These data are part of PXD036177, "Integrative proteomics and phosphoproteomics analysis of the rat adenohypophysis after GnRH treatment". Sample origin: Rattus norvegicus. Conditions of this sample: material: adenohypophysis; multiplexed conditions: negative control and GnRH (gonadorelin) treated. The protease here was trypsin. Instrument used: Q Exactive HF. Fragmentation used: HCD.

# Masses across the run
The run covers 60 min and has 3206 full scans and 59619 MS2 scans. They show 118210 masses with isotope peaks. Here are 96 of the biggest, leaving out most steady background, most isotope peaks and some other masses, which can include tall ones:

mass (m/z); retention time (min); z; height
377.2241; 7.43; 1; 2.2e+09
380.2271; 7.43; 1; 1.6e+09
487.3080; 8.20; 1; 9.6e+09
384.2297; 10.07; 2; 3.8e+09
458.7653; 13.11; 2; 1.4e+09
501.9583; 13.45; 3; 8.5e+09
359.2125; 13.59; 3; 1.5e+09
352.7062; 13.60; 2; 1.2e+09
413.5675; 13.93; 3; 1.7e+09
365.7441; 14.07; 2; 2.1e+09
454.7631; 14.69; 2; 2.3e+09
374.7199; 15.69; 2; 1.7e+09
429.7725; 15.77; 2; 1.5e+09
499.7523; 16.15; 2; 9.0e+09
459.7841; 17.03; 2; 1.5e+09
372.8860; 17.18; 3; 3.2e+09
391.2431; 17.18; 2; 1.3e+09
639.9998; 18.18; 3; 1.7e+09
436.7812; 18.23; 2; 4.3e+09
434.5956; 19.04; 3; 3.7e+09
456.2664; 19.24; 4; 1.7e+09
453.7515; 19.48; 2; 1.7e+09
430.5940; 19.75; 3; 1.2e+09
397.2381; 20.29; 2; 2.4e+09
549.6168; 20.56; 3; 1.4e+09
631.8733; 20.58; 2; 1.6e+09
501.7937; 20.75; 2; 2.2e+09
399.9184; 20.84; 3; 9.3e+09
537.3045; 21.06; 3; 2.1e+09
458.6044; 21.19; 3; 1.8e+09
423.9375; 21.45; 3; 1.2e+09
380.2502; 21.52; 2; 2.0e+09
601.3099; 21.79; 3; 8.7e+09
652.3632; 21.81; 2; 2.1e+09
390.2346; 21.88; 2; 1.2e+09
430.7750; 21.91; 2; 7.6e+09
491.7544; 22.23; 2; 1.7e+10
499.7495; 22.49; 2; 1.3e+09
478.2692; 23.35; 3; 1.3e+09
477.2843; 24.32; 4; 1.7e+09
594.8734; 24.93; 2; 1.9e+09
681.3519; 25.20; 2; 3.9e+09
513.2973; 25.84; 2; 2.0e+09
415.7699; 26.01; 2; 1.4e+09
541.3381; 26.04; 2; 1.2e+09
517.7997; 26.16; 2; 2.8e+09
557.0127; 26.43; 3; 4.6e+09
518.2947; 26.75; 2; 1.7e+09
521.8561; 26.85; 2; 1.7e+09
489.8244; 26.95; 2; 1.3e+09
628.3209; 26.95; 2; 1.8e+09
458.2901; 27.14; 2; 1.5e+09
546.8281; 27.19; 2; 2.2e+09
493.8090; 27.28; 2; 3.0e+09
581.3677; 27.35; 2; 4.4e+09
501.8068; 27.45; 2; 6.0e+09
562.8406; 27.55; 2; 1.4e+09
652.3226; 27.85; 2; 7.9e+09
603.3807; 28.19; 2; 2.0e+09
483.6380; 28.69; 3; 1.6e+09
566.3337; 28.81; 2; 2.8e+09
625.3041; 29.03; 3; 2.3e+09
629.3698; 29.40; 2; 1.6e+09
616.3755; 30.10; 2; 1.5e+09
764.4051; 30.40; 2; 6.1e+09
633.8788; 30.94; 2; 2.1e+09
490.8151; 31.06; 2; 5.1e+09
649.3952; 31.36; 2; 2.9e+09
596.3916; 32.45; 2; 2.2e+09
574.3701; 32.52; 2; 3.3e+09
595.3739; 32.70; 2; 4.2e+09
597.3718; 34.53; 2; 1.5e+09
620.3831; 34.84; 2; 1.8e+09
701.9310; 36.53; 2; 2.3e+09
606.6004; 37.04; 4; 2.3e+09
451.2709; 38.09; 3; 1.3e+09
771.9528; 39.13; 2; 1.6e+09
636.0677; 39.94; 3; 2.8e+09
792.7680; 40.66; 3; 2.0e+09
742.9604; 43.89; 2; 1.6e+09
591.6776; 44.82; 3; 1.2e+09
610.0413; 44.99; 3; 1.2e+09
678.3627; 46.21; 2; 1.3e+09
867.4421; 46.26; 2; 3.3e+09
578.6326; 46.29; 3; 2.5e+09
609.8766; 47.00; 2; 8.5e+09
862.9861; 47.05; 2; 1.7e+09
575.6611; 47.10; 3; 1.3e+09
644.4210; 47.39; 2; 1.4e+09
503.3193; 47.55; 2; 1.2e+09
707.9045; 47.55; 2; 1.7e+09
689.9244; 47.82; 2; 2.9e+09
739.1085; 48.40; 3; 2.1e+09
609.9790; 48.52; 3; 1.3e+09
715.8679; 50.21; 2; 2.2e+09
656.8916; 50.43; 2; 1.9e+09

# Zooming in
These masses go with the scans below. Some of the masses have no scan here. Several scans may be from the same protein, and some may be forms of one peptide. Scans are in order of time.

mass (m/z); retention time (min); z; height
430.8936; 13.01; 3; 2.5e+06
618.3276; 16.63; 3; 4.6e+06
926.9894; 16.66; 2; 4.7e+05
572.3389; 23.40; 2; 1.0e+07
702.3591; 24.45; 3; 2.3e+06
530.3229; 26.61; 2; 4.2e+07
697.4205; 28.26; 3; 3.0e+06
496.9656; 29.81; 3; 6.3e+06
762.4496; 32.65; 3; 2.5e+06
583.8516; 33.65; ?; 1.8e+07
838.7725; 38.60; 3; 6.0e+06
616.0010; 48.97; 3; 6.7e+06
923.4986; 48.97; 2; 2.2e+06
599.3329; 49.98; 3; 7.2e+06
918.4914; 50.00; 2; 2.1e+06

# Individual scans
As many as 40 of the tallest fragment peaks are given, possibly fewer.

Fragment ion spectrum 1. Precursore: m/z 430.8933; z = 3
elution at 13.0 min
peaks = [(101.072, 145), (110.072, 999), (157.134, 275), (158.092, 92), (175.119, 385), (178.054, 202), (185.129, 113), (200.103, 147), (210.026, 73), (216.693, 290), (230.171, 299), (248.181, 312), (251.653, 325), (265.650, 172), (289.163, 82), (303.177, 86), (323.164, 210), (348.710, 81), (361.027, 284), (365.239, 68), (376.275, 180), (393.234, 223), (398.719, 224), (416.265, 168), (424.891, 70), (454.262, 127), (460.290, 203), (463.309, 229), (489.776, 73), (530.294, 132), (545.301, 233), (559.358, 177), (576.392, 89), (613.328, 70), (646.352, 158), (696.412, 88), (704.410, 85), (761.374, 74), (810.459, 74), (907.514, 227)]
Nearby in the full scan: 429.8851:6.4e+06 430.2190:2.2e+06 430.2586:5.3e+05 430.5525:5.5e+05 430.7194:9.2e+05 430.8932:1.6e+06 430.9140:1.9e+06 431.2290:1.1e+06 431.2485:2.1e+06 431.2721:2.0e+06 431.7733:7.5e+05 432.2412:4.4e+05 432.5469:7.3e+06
Identified fragments:
y1 +R: 175.119
y2 +Q: 303.177
y3 +L: 416.265
y4 +E: 545.301
y5 +T: 646.352
y6 +D: 761.374
b1 +[+229.1629]-Y: 393.234
b2 +H: 530.294
b2++: 265.650
b3++ +D: 323.164
y1-NH3: 158.092
a1: 365.239
parent-H2O+++: 424.891
imm(Q): 101.072
imm(H): 110.072
cleaved tag: 230.171
Shortlist:
1) [+229.1629]-YHDTELQR (confidence 99%)
From: GRAM domain containing 1B (Gramd1b, A0ABK0LIC7)

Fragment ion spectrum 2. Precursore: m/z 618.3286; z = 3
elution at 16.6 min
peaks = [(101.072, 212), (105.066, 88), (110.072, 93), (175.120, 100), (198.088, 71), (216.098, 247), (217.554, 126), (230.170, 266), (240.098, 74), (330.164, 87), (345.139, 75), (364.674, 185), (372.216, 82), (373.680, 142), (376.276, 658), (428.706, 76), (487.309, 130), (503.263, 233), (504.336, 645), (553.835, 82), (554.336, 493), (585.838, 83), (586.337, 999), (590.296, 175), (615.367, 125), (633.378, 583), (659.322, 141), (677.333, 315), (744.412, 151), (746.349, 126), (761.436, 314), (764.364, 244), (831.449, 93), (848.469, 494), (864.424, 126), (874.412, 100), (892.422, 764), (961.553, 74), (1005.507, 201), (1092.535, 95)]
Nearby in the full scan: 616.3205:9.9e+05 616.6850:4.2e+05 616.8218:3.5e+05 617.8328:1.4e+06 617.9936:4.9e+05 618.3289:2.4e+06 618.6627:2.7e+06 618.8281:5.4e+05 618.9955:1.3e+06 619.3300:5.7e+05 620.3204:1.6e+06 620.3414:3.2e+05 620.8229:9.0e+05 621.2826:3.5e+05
Identified fragments:
y1 +K[+229.1629]: 376.276
y2 +Q: 504.336
y3 +E: 633.378
y4 +Q: 761.436
y5 +S: 848.469
y6 +L: 961.553
b3 +[+229.1629]-SGE: 503.263
b4 +S: 590.296
b5 +S: 677.333
b6 +S: 764.364
b7 +Q: 892.422
b8 +L: 1005.507
b9 +S: 1092.535
y2-NH3: 487.309
y3-H2O: 615.367
y4-NH3: 744.412
y4-H2O++: 372.216
y5-NH3: 831.449
b5-H2O: 659.322
b6-H2O: 746.349
b7-H2O: 874.412
a7: 864.424
internal SQ-H2O: 198.088
internal SQ: 216.098
internal SQE: 345.139
imm(Q): 101.072
cleaved tag: 230.170
Shortlist:
1) [+229.1629]-SGESSSQLSQEQK[+229.1629] (confidence 99%)
From: Protein phosphatase 1 regulatory subunit 21 (Ppp1r21, F1LYZ8)

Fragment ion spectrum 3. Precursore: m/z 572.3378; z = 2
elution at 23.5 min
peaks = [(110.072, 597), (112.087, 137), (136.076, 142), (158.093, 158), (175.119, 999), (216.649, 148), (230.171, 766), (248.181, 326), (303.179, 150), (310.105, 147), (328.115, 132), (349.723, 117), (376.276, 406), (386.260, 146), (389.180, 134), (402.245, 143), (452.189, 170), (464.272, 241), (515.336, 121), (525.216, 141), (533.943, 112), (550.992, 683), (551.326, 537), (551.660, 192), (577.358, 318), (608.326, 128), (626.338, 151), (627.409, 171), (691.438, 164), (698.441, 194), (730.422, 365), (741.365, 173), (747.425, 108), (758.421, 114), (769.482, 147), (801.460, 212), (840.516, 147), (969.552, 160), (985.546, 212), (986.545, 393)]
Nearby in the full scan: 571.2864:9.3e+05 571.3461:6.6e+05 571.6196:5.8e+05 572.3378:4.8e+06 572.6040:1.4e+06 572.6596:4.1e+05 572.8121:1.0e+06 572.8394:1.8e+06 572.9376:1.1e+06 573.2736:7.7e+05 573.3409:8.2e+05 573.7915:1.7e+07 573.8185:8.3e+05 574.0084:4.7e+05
Identified fragments:
y1 +R: 175.119
y7: 758.421
b2 +[+229.1629]-GV: 386.260
b4 +LQ: 627.409
b5 +A: 698.441
b6 +A: 769.482
b7 +A: 840.516
b8 +E: 969.552
y1-NH3: 158.093
imm(R-NH3): 112.087
cleaved tag: 230.171
Shortlist:
1) [+229.1629]-GVLQAAAER (confidence 99%)
From: Gem-associated protein 5 (Gemin5, D3ZGD0)

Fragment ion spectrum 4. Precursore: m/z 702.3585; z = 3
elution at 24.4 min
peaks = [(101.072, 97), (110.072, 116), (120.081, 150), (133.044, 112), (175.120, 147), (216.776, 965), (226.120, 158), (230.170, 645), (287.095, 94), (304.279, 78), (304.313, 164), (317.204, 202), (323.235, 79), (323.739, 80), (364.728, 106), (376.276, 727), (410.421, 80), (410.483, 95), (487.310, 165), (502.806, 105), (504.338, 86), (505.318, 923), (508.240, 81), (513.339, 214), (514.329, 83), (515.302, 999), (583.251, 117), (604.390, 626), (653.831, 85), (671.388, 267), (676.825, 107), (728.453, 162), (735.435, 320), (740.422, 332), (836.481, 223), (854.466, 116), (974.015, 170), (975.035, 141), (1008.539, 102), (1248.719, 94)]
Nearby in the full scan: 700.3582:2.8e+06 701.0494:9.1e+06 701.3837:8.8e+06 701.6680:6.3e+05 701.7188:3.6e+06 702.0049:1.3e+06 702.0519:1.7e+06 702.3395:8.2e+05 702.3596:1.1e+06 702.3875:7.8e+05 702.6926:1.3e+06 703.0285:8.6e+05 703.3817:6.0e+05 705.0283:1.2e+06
Identified fragments:
y1 +K[+229.1629]: 376.276
y2 +E: 505.318
y3 +V: 604.390
y4 +M: 735.435
y5 +T: 836.481
y7 +GD: 1008.539
b1 +[+229.1629]-S: 317.204
b3 +PT: 515.302
b5 +PQ: 740.422
b6 +N: 854.466
a3: 487.310
internal PQ: 226.120
internal PQNQD: 583.251
imm(Q): 101.072
cleaved tag: 230.170
Shortlist:
1) [+229.1629]-SPTPQNQDGDTMVEK[+229.1629] (confidence 99%)
From: GRAM domain containing 1B (Gramd1b, A0ABK0LIC7)

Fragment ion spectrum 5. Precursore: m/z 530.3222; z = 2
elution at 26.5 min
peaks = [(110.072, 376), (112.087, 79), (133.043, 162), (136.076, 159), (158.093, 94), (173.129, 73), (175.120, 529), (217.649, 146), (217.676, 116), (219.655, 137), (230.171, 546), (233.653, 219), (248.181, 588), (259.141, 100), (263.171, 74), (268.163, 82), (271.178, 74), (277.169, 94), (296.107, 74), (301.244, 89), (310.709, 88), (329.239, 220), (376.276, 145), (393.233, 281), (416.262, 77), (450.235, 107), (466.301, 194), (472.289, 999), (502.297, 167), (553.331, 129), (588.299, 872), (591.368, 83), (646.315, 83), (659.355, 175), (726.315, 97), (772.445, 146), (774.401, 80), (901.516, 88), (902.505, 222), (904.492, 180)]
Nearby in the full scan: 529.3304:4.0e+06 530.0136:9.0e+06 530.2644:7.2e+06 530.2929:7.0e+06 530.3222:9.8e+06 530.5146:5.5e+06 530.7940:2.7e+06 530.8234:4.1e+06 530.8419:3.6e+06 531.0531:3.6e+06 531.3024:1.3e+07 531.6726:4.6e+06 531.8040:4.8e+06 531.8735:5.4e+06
Identified fragments:
y1 +R: 175.120
b5: 659.355
b6 +L: 772.445
y1-NH3: 158.093
y2-NH3: 271.178
imm(R-NH3): 112.087
cleaved tag: 230.171
Shortlist:
1) [+229.1629]-ATAGELLR (confidence 65%)
2) [+229.1629]-NVTDIIR (confidence 5%)
Different peptides fit this precursor.
From: Retinol dehydrogenase 14 (Rdh14, A6HAN7), if the peptide is right

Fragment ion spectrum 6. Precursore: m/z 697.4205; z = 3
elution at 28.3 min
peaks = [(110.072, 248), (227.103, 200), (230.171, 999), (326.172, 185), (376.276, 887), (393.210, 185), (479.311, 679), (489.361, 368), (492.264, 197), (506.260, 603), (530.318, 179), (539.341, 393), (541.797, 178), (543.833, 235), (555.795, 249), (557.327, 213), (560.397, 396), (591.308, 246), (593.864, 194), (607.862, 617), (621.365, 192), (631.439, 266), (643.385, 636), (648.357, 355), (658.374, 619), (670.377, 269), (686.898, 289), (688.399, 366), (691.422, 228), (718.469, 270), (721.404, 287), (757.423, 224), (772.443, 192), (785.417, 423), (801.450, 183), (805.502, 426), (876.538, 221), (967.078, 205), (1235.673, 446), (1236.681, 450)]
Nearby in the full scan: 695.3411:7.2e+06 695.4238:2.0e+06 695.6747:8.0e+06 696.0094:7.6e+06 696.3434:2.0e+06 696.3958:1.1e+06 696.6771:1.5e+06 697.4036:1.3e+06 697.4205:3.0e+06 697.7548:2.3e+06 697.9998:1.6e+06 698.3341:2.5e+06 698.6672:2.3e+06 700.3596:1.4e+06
Identified fragments:
y1 +K[+229.1629]: 376.276
y2 +L: 489.361
y3 +A: 560.397
y4 +A: 631.439
y5 +S: 718.469
y6 +S: 805.502
y7 +A: 876.538
b5++: 479.311
b6++ +E: 543.833
b7++ +Q: 607.862
b8++ +A: 643.385
b9++ +S: 686.898
b12++ +SAA: 801.450
b10-H2O++: 721.404
b11-NH3++: 757.423
parent-H2O+++: 691.422
cleaved tag: 230.171
Shortlist:
1) [+229.1629]-K[+229.1629]GVVDEQASSAALK[+229.1629] (confidence 99%)
From: Protein phosphatase 1 regulatory subunit 21 (Ppp1r21, F1LYZ8)

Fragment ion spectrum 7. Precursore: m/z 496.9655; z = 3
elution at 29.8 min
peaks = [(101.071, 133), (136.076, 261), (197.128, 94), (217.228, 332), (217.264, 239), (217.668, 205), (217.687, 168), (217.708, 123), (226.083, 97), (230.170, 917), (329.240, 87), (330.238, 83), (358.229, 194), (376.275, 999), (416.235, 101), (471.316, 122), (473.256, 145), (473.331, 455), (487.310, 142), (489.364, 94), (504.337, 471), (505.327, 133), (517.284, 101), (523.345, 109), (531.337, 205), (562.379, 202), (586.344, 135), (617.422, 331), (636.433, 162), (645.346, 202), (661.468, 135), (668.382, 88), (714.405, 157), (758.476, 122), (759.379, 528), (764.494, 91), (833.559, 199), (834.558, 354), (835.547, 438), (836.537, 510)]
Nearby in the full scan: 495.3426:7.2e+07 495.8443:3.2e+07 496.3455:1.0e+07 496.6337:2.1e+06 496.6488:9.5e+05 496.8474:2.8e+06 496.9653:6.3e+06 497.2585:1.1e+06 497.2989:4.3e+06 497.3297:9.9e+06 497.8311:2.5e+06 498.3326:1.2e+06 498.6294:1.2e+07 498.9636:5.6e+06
Identified fragments:
y1 +K[+229.1629]: 376.275
y2 +Q: 504.337
y3 +L: 617.422
b2 +[+229.1629]-GE: 416.235
b3 +T: 517.284
b4 +Q: 645.346
b5 +N: 759.379
y2-NH3: 487.310
imm(Q): 101.071
cleaved tag: 230.170
Shortlist:
1) [+229.1629]-GETQNILQK[+229.1629] (confidence 99%)
From: Plasma kallikrein (Klkb1, P14272)

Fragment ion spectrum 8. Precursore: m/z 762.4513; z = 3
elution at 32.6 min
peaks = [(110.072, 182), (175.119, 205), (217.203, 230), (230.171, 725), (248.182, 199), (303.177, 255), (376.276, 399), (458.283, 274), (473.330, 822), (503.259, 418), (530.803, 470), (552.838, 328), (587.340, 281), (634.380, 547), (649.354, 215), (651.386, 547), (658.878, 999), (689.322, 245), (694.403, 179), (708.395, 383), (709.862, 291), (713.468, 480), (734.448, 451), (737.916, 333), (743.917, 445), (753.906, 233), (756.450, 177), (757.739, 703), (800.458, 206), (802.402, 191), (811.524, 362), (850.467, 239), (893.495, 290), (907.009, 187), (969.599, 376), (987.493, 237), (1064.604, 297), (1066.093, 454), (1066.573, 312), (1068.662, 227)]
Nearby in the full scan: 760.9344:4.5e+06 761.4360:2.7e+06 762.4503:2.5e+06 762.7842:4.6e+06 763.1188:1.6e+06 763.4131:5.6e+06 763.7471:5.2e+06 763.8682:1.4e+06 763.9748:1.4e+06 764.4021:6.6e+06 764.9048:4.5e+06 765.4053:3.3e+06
Identified fragments:
y1 +K[+229.1629]: 376.276
y2 +P: 473.330
y5 +PQL: 811.524
y7 +AS: 969.599
b6++: 552.838
b8++ +PD: 658.878
b9++ +A: 694.403
b10++ +S: 737.916
b12++ +PQ: 850.467
b13++ +L: 907.009
parent-H2O+++: 756.450
cleaved tag: 230.171
Shortlist:
1) [+229.1629]-SSIETK[+229.1629]PDASPQLPK[+229.1629] (confidence 99%)
From: GRAM domain containing 1B (Gramd1b, A0ABK0LIC7)

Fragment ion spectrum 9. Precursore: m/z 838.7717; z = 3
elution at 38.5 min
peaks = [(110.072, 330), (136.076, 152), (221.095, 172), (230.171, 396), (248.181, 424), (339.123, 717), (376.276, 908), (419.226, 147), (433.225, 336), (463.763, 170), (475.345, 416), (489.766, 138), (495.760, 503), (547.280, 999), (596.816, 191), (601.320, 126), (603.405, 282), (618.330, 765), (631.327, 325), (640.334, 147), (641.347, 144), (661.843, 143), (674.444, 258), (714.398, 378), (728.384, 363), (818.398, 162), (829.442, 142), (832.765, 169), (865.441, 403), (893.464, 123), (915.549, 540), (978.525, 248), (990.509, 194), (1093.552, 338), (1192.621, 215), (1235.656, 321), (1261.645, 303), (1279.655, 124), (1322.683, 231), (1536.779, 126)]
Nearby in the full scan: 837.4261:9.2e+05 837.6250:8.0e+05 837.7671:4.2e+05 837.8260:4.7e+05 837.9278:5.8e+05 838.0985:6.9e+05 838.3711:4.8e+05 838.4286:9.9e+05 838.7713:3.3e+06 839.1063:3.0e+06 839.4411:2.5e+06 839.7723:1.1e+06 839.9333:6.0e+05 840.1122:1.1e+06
Identified fragments:
y1 +K[+229.1629]: 376.276
y3 +AR: 603.405
y8: 1192.621
y8++: 596.816
y9 +S: 1279.655
y9++: 640.334
b7: 865.441
b7++: 433.225
b11: 1235.656
b11++: 618.330
b12 +S: 1322.683
b12++: 661.843
y9-H2O: 1261.645
y9-H2O++: 631.327
parent-H2O+++: 832.765
imm(H): 110.072
cleaved tag: 230.171
Shortlist:
1) HSGRWQLVGITSWGEGC[+57.0215]ARK[+229.1629] (confidence 50%)
From: Plasma kallikrein (Klkb1, P14272), if the peptide is right

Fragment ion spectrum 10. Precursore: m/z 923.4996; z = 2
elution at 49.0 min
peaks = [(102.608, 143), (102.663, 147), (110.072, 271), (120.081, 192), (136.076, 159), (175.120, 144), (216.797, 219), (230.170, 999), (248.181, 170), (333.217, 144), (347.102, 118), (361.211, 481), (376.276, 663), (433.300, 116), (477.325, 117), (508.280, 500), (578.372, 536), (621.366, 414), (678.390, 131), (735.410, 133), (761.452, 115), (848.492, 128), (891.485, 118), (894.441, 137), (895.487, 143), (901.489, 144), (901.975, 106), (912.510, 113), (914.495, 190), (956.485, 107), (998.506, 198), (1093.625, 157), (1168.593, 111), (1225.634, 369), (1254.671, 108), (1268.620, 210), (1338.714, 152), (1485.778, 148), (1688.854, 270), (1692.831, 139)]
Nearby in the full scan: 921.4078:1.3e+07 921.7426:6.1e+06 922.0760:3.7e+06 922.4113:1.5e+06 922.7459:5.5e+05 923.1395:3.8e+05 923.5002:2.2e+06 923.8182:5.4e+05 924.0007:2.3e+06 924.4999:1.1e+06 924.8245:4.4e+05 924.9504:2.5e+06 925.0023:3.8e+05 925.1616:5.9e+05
Identified fragments:
y1 +K[+229.1629]: 376.276
y2 +T: 477.325
y3 +T: 578.372
y6 +SW[+31.9898]D: 998.506
y8 +GL: 1168.593
y9 +G: 1225.634
y10 +I: 1338.714
y11 +F: 1485.778
b1 +[+229.1629]-M: 361.211
b2 +F: 508.280
b3 +I: 621.366
b4 +G: 678.390
b5 +G: 735.410
b6 +L: 848.492
b9 +SW[+31.9898]D: 1268.620
y5-NH3: 894.441
a1: 333.217
parent-H2O++: 914.495
imm(F): 120.081
cleaved tag: 230.170
Shortlist:
1) [+229.1629]-MFIGGLSW[+31.9898]DTTK[+229.1629] (confidence 85%)
From: Heterogeneous nuclear ribonucleoprotein D0 (Hnrnpd, Q9JJ54)

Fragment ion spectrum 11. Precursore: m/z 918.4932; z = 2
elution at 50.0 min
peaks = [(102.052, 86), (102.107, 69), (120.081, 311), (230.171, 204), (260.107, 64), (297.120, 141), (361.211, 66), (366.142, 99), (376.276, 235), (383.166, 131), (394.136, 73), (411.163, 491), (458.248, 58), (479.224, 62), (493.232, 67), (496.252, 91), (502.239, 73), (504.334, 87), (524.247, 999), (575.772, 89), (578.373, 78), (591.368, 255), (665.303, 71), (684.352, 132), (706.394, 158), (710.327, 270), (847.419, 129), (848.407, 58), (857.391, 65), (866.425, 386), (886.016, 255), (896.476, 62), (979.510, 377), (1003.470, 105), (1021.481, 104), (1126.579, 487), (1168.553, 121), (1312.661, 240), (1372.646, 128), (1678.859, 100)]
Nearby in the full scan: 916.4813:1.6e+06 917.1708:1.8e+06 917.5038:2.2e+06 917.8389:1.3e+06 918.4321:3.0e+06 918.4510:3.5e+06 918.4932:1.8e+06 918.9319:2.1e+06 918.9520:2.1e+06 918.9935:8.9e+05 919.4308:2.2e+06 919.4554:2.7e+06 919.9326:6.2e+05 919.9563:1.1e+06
Identified fragments:
y1 +K[+229.1629]: 376.276
y3 +TT: 578.373
b1 +[+229.1629]-M: 361.211
imm(F): 120.081
cleaved tag: 230.171
Shortlist:
1) [+229.1629]-MFIGGLSWDTTK[+229.1629] with a sodium ion in place of a proton (+21.982 Da) (unlocalised) (confidence 25%)
From: Heterogeneous nuclear ribonucleoprotein D0 (Hnrnpd, Q9JJ54), if the peptide is right

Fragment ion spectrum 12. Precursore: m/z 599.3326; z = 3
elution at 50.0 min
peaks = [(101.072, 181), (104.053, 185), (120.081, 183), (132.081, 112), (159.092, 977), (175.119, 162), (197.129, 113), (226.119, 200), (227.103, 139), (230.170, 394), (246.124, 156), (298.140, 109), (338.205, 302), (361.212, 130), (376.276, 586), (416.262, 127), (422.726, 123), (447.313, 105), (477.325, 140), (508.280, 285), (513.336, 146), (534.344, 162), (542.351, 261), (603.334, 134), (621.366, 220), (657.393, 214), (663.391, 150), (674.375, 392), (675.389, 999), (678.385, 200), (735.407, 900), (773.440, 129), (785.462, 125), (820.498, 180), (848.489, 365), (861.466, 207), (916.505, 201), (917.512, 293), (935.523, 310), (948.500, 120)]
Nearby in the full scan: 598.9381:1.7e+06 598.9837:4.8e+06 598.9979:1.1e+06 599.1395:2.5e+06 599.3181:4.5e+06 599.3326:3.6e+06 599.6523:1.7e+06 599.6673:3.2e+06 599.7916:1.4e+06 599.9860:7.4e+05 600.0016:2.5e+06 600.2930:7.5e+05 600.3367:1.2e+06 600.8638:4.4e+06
Against scan 10, the neutral mass is about 50.01 Da lighter. The peaks in common include that scan's b1, b2, b3, b4, b5, b6, y1 and y2. Moved by the same mass: scan 10's y6 to 948.500.
Identified fragments:
y1 +K[+229.1629]: 376.276
y2 +T: 477.325
y4 +DT[-18.0106]: 675.389
y5 +W: 861.466
y6 +S: 948.500
b1 +[+229.1629]-M: 361.212
b2 +F: 508.280
b3 +I: 621.366
b4 +G: 678.385
b5 +G: 735.407
b6 +L: 848.489
b7 +S: 935.523
y3-H2O: 542.351
y5-NH3++: 422.726
b7-H2O: 917.512
a6: 820.498
imm(M): 104.053
imm(F): 120.081
imm(W): 159.092
cleaved tag: 230.170
Shortlist:
1) [+229.1629]-MFIGGLSWDT[-18.0106]TK[+229.1629] (confidence 70%)
2) [+229.1629]-MFIGGLSWD[-18.0106]TTK[+229.1629] (confidence 15%)
Too few site-determining ions to place the modification firmly.
From: Heterogeneous nuclear ribonucleoprotein D0 (Hnrnpd, Q9JJ54)

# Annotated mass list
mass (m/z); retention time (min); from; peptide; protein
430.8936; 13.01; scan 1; [+229.1629]-YHDTELQR; Gramd1b
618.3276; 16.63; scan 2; [+229.1629]-SGESSSQLSQEQK[+229.1629]; Ppp1r21
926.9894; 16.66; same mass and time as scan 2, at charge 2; [+229.1629]-SGESSSQLSQEQK[+229.1629]; Ppp1r21
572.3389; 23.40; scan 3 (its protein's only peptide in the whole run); [+229.1629]-GVLQAAAER; Gemin5 (rests on one peptide)
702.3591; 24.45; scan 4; [+229.1629]-SPTPQNQDGDTMVEK[+229.1629]; Gramd1b
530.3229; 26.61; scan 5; [+229.1629]-ATAGELLR (uncertain); Rdh14, if the peptide is right
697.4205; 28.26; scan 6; [+229.1629]-K[+229.1629]GVVDEQASSAALK[+229.1629]; Ppp1r21
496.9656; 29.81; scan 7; [+229.1629]-GETQNILQK[+229.1629]; Klkb1
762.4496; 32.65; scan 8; [+229.1629]-SSIETK[+229.1629]PDASPQLPK[+229.1629]; Gramd1b
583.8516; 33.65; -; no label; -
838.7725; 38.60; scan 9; HSGRWQLVGITSWGEGC[+57.0215]ARK[+229.1629] (uncertain); Klkb1, if the peptide is right
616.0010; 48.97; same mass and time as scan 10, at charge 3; [+229.1629]-MFIGGLSW[+31.9898]DTTK[+229.1629]; Hnrnpd
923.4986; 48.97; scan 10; [+229.1629]-MFIGGLSW[+31.9898]DTTK[+229.1629]; Hnrnpd
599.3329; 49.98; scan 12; [+229.1629]-MFIGGLSWDT[-18.0106]TK[+229.1629] (site uncertain); Hnrnpd
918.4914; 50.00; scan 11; [+229.1629]-MFIGGLSWDTTK[+229.1629] plus a sodium ion in place of a proton (+21.982 Da), site not determined (only a guess); Hnrnpd, if the peptide is right

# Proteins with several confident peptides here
- Scans 1, 4 and 8: 3 peptides of GRAM domain containing 1B (Gramd1b, A0ABK0LIC7). These scans cover residues 174-188, 409-423 and 832-839 of its 882 residues.
- Scans 2 and 6: 2 peptides of Protein phosphatase 1 regulatory subunit 21 (Ppp1r21, F1LYZ8). These scans cover residues 29-42 and 93-105 of its 780 residues.